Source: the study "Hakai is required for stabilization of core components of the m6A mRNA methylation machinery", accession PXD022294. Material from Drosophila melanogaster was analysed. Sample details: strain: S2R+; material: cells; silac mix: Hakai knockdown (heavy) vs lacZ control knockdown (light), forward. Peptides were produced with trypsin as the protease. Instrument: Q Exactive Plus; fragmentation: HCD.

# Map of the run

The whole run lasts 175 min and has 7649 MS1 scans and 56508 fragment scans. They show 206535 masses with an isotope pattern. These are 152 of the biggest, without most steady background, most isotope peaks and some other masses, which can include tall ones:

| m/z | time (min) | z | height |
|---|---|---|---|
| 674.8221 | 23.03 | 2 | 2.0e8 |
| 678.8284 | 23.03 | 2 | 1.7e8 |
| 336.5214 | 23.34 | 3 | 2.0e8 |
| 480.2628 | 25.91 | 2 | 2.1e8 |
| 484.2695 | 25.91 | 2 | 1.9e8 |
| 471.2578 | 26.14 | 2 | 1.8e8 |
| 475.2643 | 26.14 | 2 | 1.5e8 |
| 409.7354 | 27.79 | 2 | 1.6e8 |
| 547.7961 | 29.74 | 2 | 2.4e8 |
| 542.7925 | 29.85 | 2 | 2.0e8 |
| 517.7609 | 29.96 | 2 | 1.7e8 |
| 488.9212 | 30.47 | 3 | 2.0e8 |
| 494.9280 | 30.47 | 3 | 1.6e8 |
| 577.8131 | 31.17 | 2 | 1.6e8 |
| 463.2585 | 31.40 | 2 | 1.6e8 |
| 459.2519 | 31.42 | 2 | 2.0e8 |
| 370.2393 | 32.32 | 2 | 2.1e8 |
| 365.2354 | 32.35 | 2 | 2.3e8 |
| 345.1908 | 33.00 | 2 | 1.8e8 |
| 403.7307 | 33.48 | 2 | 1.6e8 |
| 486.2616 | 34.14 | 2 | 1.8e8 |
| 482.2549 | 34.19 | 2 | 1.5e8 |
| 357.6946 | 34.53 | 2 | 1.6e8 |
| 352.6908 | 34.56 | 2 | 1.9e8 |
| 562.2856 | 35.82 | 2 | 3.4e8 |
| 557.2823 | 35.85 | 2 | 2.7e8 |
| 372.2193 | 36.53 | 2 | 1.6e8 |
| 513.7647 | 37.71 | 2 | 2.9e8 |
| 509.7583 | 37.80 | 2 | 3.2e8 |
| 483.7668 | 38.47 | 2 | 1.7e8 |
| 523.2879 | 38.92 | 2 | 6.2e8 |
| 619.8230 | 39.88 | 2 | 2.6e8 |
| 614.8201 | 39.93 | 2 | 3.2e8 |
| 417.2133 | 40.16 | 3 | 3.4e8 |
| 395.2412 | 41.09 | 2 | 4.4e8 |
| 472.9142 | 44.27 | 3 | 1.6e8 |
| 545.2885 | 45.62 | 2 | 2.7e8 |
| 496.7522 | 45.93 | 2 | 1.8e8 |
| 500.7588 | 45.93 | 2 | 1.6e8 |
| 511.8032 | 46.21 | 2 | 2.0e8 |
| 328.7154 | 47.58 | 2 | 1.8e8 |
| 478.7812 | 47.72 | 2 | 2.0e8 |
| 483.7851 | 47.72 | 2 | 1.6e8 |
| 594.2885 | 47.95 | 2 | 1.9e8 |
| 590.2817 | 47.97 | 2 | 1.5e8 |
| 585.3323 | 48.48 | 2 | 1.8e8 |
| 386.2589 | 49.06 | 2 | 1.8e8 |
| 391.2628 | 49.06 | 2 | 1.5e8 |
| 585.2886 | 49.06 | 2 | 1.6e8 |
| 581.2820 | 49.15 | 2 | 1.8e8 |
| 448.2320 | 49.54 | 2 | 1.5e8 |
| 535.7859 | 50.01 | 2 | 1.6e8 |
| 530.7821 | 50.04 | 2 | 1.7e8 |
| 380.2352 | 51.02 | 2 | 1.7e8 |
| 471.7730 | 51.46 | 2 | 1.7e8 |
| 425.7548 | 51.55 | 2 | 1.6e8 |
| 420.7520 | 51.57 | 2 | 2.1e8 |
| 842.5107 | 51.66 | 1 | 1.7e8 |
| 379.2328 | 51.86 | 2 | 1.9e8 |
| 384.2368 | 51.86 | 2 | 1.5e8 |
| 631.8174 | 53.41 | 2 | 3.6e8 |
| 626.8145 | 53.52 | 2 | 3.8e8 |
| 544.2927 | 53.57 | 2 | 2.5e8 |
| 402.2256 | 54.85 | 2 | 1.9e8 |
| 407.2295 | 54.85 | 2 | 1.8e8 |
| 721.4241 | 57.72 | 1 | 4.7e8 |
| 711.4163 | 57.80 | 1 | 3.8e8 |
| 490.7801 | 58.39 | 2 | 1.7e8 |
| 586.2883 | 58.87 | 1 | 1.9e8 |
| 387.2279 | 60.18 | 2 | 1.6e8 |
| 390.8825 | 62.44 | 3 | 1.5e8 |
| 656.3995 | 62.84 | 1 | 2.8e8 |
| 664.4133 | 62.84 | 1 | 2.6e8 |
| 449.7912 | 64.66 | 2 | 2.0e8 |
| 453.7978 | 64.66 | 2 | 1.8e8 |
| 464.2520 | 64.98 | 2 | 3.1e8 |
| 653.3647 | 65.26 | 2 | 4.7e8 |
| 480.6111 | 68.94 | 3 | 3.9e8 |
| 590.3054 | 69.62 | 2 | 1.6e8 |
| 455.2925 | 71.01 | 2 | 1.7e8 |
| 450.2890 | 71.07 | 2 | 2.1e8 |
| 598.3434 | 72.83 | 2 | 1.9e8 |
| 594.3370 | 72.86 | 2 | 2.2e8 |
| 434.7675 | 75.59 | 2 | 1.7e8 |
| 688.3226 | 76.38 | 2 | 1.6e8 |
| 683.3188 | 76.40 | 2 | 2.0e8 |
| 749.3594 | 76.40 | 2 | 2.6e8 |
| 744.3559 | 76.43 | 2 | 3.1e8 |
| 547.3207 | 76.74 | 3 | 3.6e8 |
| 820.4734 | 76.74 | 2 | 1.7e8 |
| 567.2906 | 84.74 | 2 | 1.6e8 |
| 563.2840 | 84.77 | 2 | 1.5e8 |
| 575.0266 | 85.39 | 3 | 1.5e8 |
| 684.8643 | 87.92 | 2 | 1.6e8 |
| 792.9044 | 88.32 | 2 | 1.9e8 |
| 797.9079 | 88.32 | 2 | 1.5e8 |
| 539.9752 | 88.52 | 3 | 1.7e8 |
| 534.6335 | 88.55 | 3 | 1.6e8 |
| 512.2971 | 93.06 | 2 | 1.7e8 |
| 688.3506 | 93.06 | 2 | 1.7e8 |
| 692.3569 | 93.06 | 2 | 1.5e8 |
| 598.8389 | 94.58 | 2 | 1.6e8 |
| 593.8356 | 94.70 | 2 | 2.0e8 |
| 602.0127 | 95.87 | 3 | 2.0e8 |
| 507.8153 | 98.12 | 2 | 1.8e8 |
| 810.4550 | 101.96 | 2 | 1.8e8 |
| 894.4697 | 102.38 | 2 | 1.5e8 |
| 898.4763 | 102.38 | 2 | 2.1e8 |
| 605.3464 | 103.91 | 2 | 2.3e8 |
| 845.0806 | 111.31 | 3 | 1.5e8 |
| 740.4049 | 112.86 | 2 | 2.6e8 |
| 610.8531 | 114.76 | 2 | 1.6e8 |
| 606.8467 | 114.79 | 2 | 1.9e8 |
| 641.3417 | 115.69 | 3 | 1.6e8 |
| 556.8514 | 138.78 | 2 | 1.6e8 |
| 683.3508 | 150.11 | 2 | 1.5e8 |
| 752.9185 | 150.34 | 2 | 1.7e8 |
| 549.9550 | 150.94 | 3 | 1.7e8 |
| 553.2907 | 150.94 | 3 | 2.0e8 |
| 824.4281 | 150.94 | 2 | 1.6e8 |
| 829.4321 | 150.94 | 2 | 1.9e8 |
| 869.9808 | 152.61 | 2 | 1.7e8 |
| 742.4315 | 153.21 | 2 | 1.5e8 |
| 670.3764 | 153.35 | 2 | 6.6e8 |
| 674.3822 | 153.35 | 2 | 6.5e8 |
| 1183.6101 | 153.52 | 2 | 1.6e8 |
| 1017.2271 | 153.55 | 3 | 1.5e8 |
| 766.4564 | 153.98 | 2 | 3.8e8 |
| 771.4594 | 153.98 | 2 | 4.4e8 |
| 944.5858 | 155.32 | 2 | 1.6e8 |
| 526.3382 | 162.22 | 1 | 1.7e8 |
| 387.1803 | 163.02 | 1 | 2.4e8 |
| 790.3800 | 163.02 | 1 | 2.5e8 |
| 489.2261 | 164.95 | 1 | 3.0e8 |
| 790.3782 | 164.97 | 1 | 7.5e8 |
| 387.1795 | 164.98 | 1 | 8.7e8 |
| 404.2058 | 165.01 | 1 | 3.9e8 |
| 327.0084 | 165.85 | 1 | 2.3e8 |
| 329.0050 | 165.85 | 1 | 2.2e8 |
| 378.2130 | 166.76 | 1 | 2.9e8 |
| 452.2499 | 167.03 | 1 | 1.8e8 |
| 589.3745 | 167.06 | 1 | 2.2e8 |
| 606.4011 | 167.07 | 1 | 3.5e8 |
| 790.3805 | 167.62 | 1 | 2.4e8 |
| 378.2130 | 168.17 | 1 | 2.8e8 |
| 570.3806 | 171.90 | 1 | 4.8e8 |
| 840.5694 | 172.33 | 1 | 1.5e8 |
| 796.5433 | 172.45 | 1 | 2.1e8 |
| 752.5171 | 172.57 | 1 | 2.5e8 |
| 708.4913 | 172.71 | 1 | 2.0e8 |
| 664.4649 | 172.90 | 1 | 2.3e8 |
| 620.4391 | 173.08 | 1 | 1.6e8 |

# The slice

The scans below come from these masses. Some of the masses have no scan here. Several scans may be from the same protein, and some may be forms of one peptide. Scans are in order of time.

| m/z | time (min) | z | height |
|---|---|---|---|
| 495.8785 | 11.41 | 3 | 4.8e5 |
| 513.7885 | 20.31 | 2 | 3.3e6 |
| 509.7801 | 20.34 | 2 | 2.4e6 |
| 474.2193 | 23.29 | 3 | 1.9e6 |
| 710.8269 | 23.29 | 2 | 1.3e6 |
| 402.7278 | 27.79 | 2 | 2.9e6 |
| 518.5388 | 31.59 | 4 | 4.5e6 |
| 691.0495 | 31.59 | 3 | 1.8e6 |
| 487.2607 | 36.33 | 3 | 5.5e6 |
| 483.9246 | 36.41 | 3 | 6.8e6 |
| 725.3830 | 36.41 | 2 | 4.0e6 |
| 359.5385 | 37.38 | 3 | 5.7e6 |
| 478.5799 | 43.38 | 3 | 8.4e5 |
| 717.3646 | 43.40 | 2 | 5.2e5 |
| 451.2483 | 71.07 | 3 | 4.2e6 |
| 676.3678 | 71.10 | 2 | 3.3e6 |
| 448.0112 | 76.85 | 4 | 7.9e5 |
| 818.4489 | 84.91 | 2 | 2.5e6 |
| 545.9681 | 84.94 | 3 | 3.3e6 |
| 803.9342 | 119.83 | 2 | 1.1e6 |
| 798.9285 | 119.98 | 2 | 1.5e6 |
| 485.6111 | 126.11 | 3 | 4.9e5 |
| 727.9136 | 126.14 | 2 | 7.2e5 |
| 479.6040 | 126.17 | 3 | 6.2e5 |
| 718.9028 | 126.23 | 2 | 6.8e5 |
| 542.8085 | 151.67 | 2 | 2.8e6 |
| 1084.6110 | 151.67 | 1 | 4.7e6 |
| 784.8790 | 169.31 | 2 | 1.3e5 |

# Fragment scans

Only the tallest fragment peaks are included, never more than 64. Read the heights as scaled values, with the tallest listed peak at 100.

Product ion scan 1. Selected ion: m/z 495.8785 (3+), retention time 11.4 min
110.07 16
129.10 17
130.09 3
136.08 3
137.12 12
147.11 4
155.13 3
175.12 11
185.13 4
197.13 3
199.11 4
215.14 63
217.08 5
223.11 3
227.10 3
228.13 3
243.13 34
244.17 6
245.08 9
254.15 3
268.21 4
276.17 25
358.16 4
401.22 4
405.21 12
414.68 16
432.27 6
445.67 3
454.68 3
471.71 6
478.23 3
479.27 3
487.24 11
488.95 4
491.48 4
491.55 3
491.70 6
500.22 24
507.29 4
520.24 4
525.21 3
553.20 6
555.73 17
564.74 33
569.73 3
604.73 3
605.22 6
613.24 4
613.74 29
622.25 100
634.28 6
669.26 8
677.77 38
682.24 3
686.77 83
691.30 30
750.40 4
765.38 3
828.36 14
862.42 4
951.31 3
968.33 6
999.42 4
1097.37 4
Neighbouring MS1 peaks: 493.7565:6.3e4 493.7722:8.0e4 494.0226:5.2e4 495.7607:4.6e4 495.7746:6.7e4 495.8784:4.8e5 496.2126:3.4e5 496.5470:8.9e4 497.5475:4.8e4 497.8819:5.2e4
Interpretation: IEDEGNHGNDETR 0.99
From: Headcase protein (heca, Q9N2M8)
Interpreted peaks:
- Imm-H, 110.07
- y1, 175.12
- a2, 215.14
- internal ED-CO, 217.08
- b2, 243.13
- internal ED, 245.08
- y2, 276.17
- b3, 358.16
- y3, 405.21
- y7++, 414.68
- y8++, 471.71
- y9-NH3++, 491.70
- y9++, 500.22
- y4, 520.24
- y10-H2O++, 555.73
- y10++, 564.74
- y11-H2O++, 613.24
- y11-NH3++, 613.74
- y11++, 622.25
- y5, 634.28
- y12-H2O++, 677.77
- y12++, 686.77
- y6, 691.30
- y7, 828.36
- y9, 999.42

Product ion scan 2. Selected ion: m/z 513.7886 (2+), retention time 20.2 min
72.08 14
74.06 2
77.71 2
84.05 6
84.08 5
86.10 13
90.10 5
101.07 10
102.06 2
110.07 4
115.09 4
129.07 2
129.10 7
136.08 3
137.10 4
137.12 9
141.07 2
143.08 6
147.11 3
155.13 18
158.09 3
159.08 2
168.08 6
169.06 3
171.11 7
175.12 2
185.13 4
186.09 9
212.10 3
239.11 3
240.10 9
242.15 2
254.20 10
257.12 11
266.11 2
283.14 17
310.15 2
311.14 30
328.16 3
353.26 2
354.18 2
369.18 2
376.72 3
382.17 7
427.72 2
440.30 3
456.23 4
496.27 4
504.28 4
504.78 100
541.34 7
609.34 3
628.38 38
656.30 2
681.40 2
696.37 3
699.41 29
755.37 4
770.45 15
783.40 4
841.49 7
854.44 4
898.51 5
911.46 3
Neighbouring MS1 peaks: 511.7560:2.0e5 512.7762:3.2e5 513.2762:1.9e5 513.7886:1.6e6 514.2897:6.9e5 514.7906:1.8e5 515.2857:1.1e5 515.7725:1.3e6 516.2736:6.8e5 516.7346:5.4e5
Interpretation: QGAAASTSVVK(+8.01) 0.99
From: Ligatin (eIF2D, Q9GU72)
Interpreted peaks:
- Imm-V, 72.08
- Imm-T, 74.06
- Imm-Q-NH3, 84.05
- a1, 101.07
- internal AA-CO, 115.09
- internal GA, 129.07
- y1-H2O, 137.12
- internal AS-H2O, 141.07
- internal AA, 143.08
- y1, 155.13
- a2, 158.09
- internal AS, 159.08
- b2-H2O, 168.08
- b2-NH3, 169.06
- b2, 186.09
- b3-H2O, 239.11
- b3-NH3, 240.10
- y2, 254.20
- b3, 257.12
- b4-H2O, 310.15
- b4-NH3, 311.14
- b4, 328.16
- y3, 353.26
- y8-H2O++, 376.72
- b5-NH3, 382.17
- y4, 440.30
- precursor-H2O++, 504.78
- y5, 541.34
- y6, 628.38
- b8-H2O, 656.30
- y7-H2O, 681.40
- y7, 699.41
- b9-H2O, 755.37
- y8, 770.45
- y9, 841.49
- b10-H2O, 854.44
- y10, 898.51

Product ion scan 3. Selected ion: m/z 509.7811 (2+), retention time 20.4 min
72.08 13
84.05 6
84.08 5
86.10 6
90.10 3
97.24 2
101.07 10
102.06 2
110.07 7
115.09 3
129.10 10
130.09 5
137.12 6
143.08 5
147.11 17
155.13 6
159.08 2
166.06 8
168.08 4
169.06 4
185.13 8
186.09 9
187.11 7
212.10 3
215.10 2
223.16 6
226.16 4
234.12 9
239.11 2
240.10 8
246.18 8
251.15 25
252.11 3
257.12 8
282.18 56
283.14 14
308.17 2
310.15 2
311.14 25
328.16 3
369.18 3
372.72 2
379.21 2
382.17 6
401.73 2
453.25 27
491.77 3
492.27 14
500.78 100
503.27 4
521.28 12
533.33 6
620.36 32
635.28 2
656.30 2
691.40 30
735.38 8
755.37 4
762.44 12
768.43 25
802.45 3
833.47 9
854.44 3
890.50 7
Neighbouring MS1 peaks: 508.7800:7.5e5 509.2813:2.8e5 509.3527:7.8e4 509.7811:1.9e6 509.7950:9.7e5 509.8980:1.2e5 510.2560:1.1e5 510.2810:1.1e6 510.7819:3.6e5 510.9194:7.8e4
Compared with scan 2, the neutral mass is about 8.01 Da lighter. Recurring here: scan 2's b2, b3 and b4. Moved by the same mass: scan 2's y1 to 147.11, y2 to 246.18, y5 to 533.33, y6 to 620.36, y7 to 691.40.
Interpretation: QGAAASTSVVK 0.99
From: Ligatin (eIF2D, Q9GU72)
Interpreted peaks:
- Imm-V, 72.08
- Imm-Q-NH3, 84.05
- Imm-K-NH3, 84.08
- a1, 101.07
- internal AA-CO, 115.09
- y1-H2O, 129.10
- y1-NH3, 130.09
- internal AA, 143.08
- y1, 147.11
- internal AS, 159.08
- b2-H2O, 168.08
- b2-NH3, 169.06
- b2, 186.09
- internal SV, 187.11
- b3-H2O, 239.11
- b3-NH3, 240.10
- y2, 246.18
- b3, 257.12
- b4-H2O, 310.15
- b4-NH3, 311.14
- b4, 328.16
- y8-H2O++, 372.72
- b5-NH3, 382.17
- precursor-H2O++, 500.78
- y5, 533.33
- y6, 620.36
- b8-H2O, 656.30
- y7, 691.40
- b9-H2O, 755.37
- y8, 762.44
- y9, 833.47
- b10-H2O, 854.44
- y10, 890.50

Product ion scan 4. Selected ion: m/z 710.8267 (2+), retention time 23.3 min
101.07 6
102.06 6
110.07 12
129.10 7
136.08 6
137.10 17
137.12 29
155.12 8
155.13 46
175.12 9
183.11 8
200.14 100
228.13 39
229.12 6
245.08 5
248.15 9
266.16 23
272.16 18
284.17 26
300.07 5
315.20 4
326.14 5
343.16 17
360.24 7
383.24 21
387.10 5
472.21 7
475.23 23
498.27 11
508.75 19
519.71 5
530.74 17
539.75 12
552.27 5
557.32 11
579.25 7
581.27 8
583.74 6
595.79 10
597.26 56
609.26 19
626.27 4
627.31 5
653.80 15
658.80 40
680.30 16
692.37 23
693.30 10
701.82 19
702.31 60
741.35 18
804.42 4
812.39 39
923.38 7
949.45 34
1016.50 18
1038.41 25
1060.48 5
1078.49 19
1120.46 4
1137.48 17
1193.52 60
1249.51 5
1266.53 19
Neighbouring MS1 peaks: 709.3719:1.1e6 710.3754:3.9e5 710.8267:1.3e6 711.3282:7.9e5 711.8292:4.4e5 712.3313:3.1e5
Interpretation: NIDEHANEDVEK(+8.01) 0.99
From: LD39986p (Rab10, O15971)
Interpreted peaks:
- Imm-E, 102.06
- Imm-H, 110.07
- y1-H2O, 137.12
- y1, 155.13
- a2, 200.14
- b2, 228.13
- internal ID, 229.12
- internal DE, 245.08
- y2-H2O, 266.16
- y2, 284.17
- b3-NH3, 326.14
- b3, 343.16
- y3, 383.24
- b4, 472.21
- y8++, 475.23
- y4, 498.27
- b9++, 519.71
- y9-H2O++, 530.74
- y9++, 539.75
- a5, 581.27
- y10++, 597.26
- b5, 609.26
- y5, 627.31
- y11++, 653.80
- b6, 680.30
- precursor-H2O++, 701.82
- precursor-NH3++, 702.31
- y6, 741.35
- y7, 812.39
- b8, 923.38
- y8, 949.45
- b9, 1038.41
- y9-H2O, 1060.48
- y9, 1078.49
- b10-NH3, 1120.46
- b10, 1137.48
- y10, 1193.52
- b11-NH3, 1249.51
- b11, 1266.53

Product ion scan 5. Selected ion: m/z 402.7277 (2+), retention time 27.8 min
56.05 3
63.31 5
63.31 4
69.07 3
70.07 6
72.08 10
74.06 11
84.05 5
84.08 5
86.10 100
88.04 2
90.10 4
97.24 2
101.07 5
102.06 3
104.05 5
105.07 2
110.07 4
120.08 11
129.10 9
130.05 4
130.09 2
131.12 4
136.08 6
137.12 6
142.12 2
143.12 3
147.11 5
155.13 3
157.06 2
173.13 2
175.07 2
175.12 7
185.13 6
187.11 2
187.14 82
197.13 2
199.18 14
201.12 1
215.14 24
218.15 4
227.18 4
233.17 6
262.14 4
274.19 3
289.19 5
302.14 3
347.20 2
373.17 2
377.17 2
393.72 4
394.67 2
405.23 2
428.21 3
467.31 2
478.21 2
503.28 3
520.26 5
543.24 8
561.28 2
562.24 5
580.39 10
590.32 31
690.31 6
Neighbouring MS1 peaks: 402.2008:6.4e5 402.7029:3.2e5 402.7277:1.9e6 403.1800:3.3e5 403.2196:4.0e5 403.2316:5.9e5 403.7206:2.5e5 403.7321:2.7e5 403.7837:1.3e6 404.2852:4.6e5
Interpretation: no confident match

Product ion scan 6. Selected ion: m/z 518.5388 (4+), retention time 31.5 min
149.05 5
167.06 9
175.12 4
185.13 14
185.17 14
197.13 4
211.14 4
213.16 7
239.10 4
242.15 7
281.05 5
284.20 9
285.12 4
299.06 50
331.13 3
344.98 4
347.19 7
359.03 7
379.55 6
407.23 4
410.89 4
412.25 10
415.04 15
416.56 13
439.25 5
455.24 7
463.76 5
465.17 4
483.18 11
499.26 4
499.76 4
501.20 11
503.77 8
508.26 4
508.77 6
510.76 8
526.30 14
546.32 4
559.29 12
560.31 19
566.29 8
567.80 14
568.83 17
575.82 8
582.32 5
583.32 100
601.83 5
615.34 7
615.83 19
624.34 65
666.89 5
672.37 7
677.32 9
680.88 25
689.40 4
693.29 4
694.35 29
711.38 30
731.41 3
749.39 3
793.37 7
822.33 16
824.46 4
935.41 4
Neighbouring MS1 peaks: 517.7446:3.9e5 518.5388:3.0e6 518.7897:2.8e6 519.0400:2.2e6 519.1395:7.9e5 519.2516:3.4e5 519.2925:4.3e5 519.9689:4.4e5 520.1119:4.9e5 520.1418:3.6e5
Interpretation: LPHQK(+8.01)HEQLQIQGNQVR(+10.01) 0.99
From: Ligatin (eIF2D, Q9GU72)
Interpreted peaks:
- y1, 185.13
- b2, 211.14
- internal QL, 242.15
- y2, 284.20
- y3, 412.25
- b10+++, 416.56
- b8++, 503.77
- y4, 526.30
- b9++, 560.31
- y5-NH3, 566.29
- y5, 583.32
- b10-H2O++, 615.34
- b10-NH3++, 615.83
- b10++, 624.34
- b11-NH3++, 672.37
- b11++, 680.88
- y6-NH3, 694.35
- y6, 711.38
- y7, 824.46

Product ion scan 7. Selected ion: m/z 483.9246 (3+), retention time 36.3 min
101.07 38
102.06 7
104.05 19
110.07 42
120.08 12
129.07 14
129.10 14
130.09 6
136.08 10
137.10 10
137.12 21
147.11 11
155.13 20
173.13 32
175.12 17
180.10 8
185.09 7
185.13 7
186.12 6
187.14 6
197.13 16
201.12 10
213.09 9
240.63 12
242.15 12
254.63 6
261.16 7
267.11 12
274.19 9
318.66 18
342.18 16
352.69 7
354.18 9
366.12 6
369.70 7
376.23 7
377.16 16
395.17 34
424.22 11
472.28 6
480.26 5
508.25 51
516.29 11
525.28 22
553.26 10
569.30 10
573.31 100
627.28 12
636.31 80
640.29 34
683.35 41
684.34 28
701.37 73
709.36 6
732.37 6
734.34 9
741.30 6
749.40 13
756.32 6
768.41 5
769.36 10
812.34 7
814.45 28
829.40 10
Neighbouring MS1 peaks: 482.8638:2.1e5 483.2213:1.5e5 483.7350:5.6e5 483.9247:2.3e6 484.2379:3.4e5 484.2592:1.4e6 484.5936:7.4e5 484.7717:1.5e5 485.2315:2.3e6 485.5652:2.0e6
Interpretation: HEQLQIQGNQVR 0.99
From: Ligatin (eIF2D, Q9GU72)
Interpreted peaks:
- Imm-Q, 101.07
- Imm-E, 102.06
- Imm-H, 110.07
- y1, 175.12
- internal QL, 242.15
- b4++, 254.63
- b2, 267.11
- y2, 274.19
- b5++, 318.66
- b3-H2O, 377.16
- b3, 395.17
- a4, 480.26
- b4, 508.25
- y4, 516.29
- y5, 573.31
- b5, 636.31
- y6-NH3, 684.34
- y6, 701.37
- b6-NH3, 732.37
- b6, 749.40
- y7, 814.45

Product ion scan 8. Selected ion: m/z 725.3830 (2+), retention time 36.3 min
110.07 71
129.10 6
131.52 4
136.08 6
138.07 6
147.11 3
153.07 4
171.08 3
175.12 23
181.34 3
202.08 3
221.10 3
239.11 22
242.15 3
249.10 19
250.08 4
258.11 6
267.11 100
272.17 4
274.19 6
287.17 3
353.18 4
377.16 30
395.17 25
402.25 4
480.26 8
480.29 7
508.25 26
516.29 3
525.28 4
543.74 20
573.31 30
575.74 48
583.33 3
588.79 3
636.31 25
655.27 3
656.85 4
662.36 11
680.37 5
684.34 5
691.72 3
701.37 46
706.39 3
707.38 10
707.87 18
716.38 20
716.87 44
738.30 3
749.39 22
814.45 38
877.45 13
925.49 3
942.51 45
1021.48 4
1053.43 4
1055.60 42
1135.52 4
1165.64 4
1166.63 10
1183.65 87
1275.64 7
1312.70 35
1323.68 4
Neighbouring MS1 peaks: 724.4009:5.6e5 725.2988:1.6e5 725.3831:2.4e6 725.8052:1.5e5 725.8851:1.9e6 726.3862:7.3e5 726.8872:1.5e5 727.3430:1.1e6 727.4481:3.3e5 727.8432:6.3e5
The same neutral mass as scan 7, at another charge and at about the same time. The peaks in common include that scan's b5, b6, y1, y2, y4, y5, y6 and y7.
Interpretation: HEQLQIQGNQVR 0.99
From: Ligatin (eIF2D, Q9GU72)
Interpreted peaks:
- Imm-H, 110.07
- y1, 175.12
- a2, 239.11
- internal QL, 242.15
- b2-H2O, 249.10
- internal EQ, 258.11
- b2, 267.11
- y2, 274.19
- b3-H2O, 377.16
- b3, 395.17
- y3, 402.25
- a4, 480.26
- b4, 508.25
- y4, 516.29
- y5, 573.31
- b10++, 588.79
- b5, 636.31
- y11++, 656.85
- y6-NH3, 684.34
- y6, 701.37
- precursor-H2O++, 716.38
- precursor-NH3++, 716.87
- b6, 749.39
- y7, 814.45
- b7, 877.45
- y8-NH3, 925.49
- y8, 942.51
- y9, 1055.60
- y10-NH3, 1166.63
- y10, 1183.65
- b11, 1275.64
- y11, 1312.70

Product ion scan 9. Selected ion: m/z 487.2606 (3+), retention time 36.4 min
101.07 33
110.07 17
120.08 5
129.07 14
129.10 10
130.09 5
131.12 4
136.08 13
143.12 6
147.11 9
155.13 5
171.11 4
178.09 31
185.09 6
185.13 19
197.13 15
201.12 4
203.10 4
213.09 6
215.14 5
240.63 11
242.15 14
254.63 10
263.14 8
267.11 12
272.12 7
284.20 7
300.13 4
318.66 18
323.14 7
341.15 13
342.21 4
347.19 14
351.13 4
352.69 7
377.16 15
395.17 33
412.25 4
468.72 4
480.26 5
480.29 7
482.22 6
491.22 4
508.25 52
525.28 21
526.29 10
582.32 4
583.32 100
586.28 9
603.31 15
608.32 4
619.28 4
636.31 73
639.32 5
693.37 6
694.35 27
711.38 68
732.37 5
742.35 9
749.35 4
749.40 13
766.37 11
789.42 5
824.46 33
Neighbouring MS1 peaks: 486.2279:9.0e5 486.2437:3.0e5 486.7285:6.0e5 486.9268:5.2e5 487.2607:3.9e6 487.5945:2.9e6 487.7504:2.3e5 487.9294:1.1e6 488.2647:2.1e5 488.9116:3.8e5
Compared with scan 7, this peptide measures about 10.01 Da heavier. Recurring here: that scan's b2, b3, b4, b4++, b5, b5++ and b6. Moved by the same mass: that scan's y1 to 185.13, y2 to 284.20, y4 to 526.29, y5 to 583.32, y6 to 711.38.
Interpretation: HEQLQIQGNQVR(+10.01) 0.99
From: Ligatin (eIF2D, Q9GU72)
Interpreted peaks:
- Imm-Q, 101.07
- Imm-H, 110.07
- y1, 185.13
- internal QL, 242.15
- b4++, 254.63
- b2, 267.11
- y2, 284.20
- internal QGN, 300.13
- b5++, 318.66
- b3-H2O, 377.16
- b3, 395.17
- y3, 412.25
- a4, 480.26
- b4-NH3, 491.22
- b4, 508.25
- y4, 526.29
- y5, 583.32
- a5, 608.32
- b5-NH3, 619.28
- b5, 636.31
- y6-NH3, 694.35
- y6, 711.38
- b6-NH3, 732.37
- b6, 749.40
- y7, 824.46

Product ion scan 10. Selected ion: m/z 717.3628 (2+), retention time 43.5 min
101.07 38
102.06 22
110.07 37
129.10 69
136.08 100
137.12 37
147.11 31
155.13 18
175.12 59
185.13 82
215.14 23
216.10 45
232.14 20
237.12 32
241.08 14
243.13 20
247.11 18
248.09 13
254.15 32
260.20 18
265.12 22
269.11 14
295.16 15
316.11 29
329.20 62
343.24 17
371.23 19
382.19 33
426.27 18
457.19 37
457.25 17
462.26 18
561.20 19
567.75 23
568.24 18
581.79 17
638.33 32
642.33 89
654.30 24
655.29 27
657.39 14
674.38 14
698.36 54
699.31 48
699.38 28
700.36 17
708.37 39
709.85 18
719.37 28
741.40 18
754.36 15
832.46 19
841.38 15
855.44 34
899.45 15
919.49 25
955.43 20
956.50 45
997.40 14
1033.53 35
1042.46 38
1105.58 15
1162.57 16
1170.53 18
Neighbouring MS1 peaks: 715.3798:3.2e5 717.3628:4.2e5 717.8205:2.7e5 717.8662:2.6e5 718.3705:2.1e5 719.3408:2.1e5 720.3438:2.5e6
Interpretation: ASLENSLEETKGR 0.90
From: Keratin, type I cytoskeletal 14 (KRT14, P02533, Homo sapiens) (or a close relative), a common contaminant
Interpreted peaks:
- Imm-E, 102.06
- y1, 175.12
- y2, 232.14
- b3-H2O, 254.15
- y10++, 581.79
- y11++, 638.33
- precursor-H2O++, 708.37
- y6, 719.37
- y7, 832.46
- y8, 919.49
- b9-H2O, 955.43
- y9, 1033.53
- y10, 1162.57

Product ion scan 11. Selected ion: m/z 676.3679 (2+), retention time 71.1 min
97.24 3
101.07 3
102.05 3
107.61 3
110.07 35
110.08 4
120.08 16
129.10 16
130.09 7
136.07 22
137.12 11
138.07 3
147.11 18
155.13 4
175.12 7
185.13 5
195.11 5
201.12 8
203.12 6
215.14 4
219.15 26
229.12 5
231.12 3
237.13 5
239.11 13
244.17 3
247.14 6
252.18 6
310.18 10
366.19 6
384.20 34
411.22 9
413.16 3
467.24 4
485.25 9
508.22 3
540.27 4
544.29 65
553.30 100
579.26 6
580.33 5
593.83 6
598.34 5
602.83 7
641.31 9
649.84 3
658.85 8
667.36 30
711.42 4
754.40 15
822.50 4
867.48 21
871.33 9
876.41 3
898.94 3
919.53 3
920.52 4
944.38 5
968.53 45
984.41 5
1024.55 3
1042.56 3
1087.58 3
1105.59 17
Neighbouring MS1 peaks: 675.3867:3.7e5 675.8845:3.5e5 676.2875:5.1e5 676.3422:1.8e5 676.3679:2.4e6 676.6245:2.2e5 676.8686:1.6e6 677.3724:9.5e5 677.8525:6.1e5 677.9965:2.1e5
Interpretation: FVHTLLTETYK 0.99
From: Ligatin (eIF2D, Q9GU72)
Interpreted peaks:
- Imm-E, 102.05
- Imm-H, 110.07
- Imm-F, 120.08
- y1-H2O, 129.10
- y1-NH3, 130.09
- Imm-Y, 136.07
- y1, 147.11
- internal TL, 215.14
- a2, 219.15
- internal VH, 237.13
- internal HT, 239.11
- b2, 247.14
- y2, 310.18
- b3-H2O, 366.19
- b3, 384.20
- y3, 411.22
- b4-H2O, 467.24
- b4, 485.25
- y4, 540.27
- y9-H2O++, 544.29
- y9++, 553.30
- b5-H2O, 580.33
- y10-H2O++, 593.83
- b5, 598.34
- y10++, 602.83
- y5, 641.31
- precursor-H2O++, 667.36
- b6, 711.42
- y6, 754.40
- y7, 867.48
- y8, 968.53
- b9-H2O, 1024.55
- b9, 1042.56
- y9-H2O, 1087.58
- y9, 1105.59

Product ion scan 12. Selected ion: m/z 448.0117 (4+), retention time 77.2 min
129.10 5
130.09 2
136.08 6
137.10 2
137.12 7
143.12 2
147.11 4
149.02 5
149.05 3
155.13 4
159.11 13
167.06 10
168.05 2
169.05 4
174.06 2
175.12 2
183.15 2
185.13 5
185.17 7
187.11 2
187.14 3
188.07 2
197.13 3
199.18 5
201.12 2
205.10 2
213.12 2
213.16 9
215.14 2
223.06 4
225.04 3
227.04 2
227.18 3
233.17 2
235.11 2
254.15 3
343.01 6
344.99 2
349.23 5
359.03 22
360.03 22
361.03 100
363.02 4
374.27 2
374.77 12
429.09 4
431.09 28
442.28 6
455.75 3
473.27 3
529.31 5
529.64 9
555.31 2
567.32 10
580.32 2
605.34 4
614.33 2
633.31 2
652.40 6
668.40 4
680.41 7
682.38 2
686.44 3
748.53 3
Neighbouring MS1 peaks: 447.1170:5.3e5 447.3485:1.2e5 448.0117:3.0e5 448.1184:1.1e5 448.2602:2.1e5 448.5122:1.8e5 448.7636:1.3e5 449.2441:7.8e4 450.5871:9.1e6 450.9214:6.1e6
Interpretation: unknown

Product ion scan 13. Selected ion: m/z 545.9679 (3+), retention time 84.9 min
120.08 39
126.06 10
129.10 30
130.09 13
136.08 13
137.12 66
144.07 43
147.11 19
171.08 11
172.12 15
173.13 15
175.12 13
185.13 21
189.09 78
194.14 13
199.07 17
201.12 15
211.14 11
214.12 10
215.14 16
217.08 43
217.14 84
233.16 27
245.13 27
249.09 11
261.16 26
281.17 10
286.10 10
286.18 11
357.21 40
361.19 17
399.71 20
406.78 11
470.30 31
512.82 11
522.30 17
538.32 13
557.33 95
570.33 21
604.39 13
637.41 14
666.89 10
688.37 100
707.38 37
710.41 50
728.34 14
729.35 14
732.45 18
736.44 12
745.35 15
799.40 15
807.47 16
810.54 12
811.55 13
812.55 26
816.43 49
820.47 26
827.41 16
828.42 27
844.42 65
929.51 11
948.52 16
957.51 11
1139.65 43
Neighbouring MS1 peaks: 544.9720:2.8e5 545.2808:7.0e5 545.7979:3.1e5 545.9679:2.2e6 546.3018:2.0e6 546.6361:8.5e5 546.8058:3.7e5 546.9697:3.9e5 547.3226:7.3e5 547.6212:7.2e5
Interpretation: DTSGK(+8.01)PLIQMSLATR(+10.01) 0.99
From: Ligatin (eIF2D, Q9GU72)
Interpreted peaks:
- internal SL-CO, 173.13
- y1, 185.13
- a2, 189.09
- internal GK(+8.01), 194.14
- b2-H2O, 199.07
- internal SL, 201.12
- internal PL, 211.14
- b2, 217.08
- internal SGK(+8.01), 281.17
- b3-H2O, 286.10
- y2, 286.18
- y3, 357.21
- y7-H2O++, 399.71
- y4, 470.30
- y5, 557.33
- y10++, 570.33
- y12++, 666.89
- y6, 688.37
- b7, 707.38
- y13++, 710.41
- y7-NH3, 799.40
- y7, 816.43
- b8, 820.47
- y8, 929.51
- b9, 948.52
- y10, 1139.65

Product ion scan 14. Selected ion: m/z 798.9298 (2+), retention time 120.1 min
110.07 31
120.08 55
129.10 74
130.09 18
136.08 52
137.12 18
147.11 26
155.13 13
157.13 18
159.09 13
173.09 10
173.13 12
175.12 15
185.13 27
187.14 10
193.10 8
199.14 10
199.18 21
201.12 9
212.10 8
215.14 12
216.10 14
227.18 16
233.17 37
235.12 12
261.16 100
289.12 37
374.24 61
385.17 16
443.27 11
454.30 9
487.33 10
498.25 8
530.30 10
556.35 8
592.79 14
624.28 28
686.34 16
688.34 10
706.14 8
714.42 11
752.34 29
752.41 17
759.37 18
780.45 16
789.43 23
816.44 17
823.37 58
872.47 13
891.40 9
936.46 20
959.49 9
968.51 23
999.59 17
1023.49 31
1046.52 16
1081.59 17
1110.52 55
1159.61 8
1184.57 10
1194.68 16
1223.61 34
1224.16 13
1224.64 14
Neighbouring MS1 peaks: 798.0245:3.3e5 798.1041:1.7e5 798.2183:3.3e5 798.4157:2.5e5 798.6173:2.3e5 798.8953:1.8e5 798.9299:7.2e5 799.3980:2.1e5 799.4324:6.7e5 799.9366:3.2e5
Interpretation: LFILSSLAQSQM(+15.99)SR 0.99
From: Headcase protein (heca, Q9N2M8)
Interpreted peaks:
- Imm-F, 120.08
- y1, 175.12
- a2, 233.17
- b2, 261.16
- b3, 374.24
- b4, 487.33
- b5-H2O, 556.35
- y5, 624.28
- y6-CH4SO, 688.34
- y6, 752.34
- y7-CH4SO, 759.37
- y7, 823.37
- y8, 936.46
- y9-CH4SO, 959.49
- y9, 1023.49
- y10-CH4SO, 1046.52
- y10, 1110.52
- y11-CH4SO, 1159.61
- y11, 1223.61

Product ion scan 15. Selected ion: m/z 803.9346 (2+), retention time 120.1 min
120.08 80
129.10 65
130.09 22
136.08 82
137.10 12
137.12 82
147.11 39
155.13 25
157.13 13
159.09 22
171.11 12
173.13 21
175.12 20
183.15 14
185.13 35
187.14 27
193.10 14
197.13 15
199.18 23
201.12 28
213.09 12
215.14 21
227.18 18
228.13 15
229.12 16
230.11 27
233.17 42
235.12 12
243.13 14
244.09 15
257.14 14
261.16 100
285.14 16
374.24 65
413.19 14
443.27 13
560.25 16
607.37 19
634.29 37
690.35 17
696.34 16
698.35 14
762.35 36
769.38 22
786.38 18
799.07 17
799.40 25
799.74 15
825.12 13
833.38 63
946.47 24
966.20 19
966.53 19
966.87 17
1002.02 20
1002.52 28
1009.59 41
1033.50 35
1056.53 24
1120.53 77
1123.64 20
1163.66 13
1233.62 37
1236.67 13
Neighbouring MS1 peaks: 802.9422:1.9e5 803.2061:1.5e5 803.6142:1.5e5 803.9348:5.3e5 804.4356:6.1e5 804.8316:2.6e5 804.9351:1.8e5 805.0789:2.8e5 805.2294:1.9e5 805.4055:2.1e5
Relative to scan 14, this peptide measures about 10.01 Da heavier. The peaks in common include scan 14's b2 and b3. Moved by the same mass: scan 14's y1 to 185.13, y5 to 634.29, y6 to 762.35, y7 to 833.38, y8 to 946.47.
Interpretation: LFILSSLAQSQM(+15.99)SR(+10.01) 0.99
From: Headcase protein (heca, Q9N2M8)
Interpreted peaks:
- Imm-F, 120.08
- y1, 185.13
- a2, 233.17
- b2, 261.16
- b3, 374.24
- y5, 634.29
- y6-CH4SO, 698.35
- y6, 762.35
- y7-CH4SO, 769.38
- y7, 833.38
- y8, 946.47
- y9, 1033.50
- y10-CH4SO, 1056.53
- y10, 1120.53
- y11, 1233.62

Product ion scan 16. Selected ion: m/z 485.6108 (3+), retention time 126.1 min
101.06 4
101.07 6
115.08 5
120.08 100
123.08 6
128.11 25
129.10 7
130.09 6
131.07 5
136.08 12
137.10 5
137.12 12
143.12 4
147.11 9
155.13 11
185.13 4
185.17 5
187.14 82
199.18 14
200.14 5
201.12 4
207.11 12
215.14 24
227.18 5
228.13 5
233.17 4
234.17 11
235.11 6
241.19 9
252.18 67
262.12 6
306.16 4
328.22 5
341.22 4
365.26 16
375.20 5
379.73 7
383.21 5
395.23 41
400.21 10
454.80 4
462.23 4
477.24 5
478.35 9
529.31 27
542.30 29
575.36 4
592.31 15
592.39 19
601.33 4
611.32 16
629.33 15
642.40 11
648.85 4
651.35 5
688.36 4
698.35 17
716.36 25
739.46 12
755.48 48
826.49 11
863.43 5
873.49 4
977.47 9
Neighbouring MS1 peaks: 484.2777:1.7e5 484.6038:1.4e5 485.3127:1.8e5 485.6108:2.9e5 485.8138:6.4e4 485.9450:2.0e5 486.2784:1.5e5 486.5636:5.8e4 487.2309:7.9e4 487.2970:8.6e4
Interpretation: R(+10.01)LDFSSFNLLPK(+8.01) 0.99
From: Headcase protein (heca, Q9N2M8)
Interpreted peaks:
- Imm-F, 120.08
- y1-H2O, 137.12
- y1, 155.13
- internal LL-CO, 199.18
- internal NL-CO, 200.14
- internal FS-CO, 207.11
- internal LL, 227.18
- internal NL, 228.13
- y2-H2O, 234.17
- internal FS, 235.11
- y2, 252.18
- internal FN, 262.12
- b5-H2O++, 306.16
- internal NLL, 341.22
- y3, 365.26
- internal FNL, 375.20
- b3, 395.23
- internal SFNL, 462.23
- y4, 478.35
- b4, 542.30
- y5-NH3, 575.36
- y5, 592.39
- a5, 601.33
- b5-H2O, 611.32
- b5, 629.33
- a6, 688.36
- b6-H2O, 698.35
- b6, 716.36
- y6, 739.46
- y7, 826.49
- b7, 863.43
- b8, 977.47

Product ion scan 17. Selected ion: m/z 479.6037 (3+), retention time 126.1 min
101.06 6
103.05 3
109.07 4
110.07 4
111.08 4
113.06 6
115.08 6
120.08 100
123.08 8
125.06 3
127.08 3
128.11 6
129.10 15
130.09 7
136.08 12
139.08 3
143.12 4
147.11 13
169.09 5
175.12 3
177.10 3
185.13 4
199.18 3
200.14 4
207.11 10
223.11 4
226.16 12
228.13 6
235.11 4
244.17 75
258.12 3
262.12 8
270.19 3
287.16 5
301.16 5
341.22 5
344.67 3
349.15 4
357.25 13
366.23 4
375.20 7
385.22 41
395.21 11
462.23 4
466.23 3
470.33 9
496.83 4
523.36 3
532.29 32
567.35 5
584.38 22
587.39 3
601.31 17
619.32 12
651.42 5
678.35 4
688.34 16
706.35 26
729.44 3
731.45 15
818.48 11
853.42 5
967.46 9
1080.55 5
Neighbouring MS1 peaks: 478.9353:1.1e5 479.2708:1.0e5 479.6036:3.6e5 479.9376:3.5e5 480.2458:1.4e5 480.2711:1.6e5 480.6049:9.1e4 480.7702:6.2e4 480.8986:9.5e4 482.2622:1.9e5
Interpretation: RLDFSSFNLLPK 0.99
From: Headcase protein (heca, Q9N2M8)
Interpreted peaks:
- Imm-F, 120.08
- y1-H2O, 129.10
- y1-NH3, 130.09
- y1, 147.11
- internal NL-CO, 200.14
- internal FS-CO, 207.11
- y2-H2O, 226.16
- internal NL, 228.13
- internal FS, 235.11
- y2, 244.17
- internal FN, 262.12
- b2, 270.19
- b5-H2O++, 301.16
- internal NLL, 341.22
- b6-H2O++, 344.67
- internal SFN, 349.15
- y3, 357.25
- y6++, 366.23
- internal FNL, 375.20
- b3, 385.22
- internal SFNL, 462.23
- y4, 470.33
- b4, 532.29
- y5-NH3, 567.35
- y5, 584.38
- b5-H2O, 601.31
- b5, 619.32
- a6, 678.35
- b6-H2O, 688.34
- b6, 706.35
- y6, 731.45
- y7, 818.48
- b7, 853.42
- b8, 967.46
- b9, 1080.55

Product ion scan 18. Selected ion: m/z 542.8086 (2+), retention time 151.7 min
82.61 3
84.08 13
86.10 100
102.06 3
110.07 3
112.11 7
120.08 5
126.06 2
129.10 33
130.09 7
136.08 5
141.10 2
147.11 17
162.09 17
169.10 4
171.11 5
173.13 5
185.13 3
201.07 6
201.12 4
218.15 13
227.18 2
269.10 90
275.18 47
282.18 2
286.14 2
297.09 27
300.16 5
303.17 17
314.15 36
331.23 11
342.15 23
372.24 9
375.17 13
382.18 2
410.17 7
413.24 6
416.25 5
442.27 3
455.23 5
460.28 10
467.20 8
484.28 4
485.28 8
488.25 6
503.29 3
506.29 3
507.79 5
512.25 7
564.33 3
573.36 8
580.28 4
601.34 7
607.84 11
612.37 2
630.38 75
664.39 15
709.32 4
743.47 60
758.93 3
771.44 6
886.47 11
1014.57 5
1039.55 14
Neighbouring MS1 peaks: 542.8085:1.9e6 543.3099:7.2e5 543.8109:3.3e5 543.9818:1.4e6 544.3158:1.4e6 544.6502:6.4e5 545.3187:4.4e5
Interpretation: C(+125.05)ILGLELAK 0.99
From: Ligatin (eIF2D, Q9GU72)
Interpreted peaks:
- Imm-K-NH3, 84.08
- Imm-L/I, 86.10
- Imm-E, 102.06
- y1-H2O, 129.10
- y1-NH3, 130.09
- y1, 147.11
- internal LG, 171.11
- internal LA, 185.13
- a1, 201.07
- y2-NH3, 201.12
- y2, 218.15
- internal IL, 227.18
- internal GLE, 300.16
- a2, 314.15
- y3, 331.23
- b2, 342.15
- y7++, 372.24
- internal LGLE, 413.24
- y4-H2O, 442.27
- b3, 455.23
- y4, 460.28
- b4, 512.25
- y5, 573.36
- y6-H2O, 612.37
- y6, 630.38
- y7, 743.47

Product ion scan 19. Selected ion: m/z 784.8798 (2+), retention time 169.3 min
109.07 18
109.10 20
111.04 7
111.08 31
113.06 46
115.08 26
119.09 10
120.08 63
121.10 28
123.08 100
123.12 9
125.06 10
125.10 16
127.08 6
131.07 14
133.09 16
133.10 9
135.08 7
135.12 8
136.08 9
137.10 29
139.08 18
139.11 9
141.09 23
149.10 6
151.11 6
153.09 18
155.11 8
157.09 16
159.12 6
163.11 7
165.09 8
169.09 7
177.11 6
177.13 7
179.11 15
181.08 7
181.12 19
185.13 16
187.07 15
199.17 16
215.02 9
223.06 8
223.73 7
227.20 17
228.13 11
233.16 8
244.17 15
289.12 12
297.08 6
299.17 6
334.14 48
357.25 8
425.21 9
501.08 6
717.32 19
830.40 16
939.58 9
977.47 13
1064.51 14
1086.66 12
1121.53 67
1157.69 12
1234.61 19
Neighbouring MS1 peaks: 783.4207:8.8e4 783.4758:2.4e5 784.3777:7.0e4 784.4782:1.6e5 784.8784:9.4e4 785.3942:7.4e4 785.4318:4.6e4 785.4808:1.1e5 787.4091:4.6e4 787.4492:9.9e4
Interpretation: unidentified

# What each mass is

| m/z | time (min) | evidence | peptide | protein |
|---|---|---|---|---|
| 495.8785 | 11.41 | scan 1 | IEDEGNHGNDETR | heca |
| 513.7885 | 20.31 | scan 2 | QGAAASTSVVK(+8.01) | eIF2D |
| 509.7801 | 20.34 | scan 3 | QGAAASTSVVK | eIF2D |
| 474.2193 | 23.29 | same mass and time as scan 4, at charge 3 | NIDEHANEDVEK(+8.01) | Rab10 |
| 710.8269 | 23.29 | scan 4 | NIDEHANEDVEK(+8.01) | Rab10 |
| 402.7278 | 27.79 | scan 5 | unassigned | - |
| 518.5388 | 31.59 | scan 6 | LPHQK(+8.01)HEQLQIQGNQVR(+10.01) | eIF2D |
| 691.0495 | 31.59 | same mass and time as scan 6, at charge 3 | LPHQK(+8.01)HEQLQIQGNQVR(+10.01) | eIF2D |
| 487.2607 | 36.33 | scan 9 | HEQLQIQGNQVR(+10.01) | eIF2D |
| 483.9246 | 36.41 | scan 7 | HEQLQIQGNQVR | eIF2D |
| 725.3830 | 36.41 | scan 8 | HEQLQIQGNQVR | eIF2D |
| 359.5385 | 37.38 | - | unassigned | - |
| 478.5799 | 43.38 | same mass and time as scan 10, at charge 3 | ASLENSLEETKGR | KRT14 of Homo sapiens (or a close relative), a contaminant |
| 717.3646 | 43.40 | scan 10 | ASLENSLEETKGR | KRT14 of Homo sapiens (or a close relative), a contaminant |
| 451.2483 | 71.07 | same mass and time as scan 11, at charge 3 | FVHTLLTETYK | eIF2D |
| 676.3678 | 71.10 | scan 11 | FVHTLLTETYK | eIF2D |
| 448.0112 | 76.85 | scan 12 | unassigned | - |
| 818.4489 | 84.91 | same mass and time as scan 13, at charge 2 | DTSGK(+8.01)PLIQMSLATR(+10.01) | eIF2D |
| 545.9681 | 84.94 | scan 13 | DTSGK(+8.01)PLIQMSLATR(+10.01) | eIF2D |
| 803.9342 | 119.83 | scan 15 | LFILSSLAQSQM(+15.99)SR(+10.01) | heca |
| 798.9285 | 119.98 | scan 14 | LFILSSLAQSQM(+15.99)SR | heca |
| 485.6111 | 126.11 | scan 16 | R(+10.01)LDFSSFNLLPK(+8.01) | heca |
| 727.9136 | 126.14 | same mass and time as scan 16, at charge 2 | R(+10.01)LDFSSFNLLPK(+8.01) | heca |
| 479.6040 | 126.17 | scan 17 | RLDFSSFNLLPK | heca |
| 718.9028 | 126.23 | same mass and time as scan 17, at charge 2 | RLDFSSFNLLPK | heca |
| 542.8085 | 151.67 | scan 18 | C(+125.05)ILGLELAK | eIF2D |
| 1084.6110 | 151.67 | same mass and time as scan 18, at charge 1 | C(+125.05)ILGLELAK | eIF2D |
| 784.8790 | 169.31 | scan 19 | unassigned | - |

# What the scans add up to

- Scans 1, 14, 15, 16 and 17: 3 peptides of Headcase protein (heca, Q9N2M8). These scans cover residues 447-458 and 468-494 of its 1080 residues.
- Scans 2, 3, 6, 7, 8, 9, 11, 13 and 18: 6 peptides of Ligatin (eIF2D, Q9GU72). These scans cover residues 462-476, 504-542 and 547-555 of its 563 residues.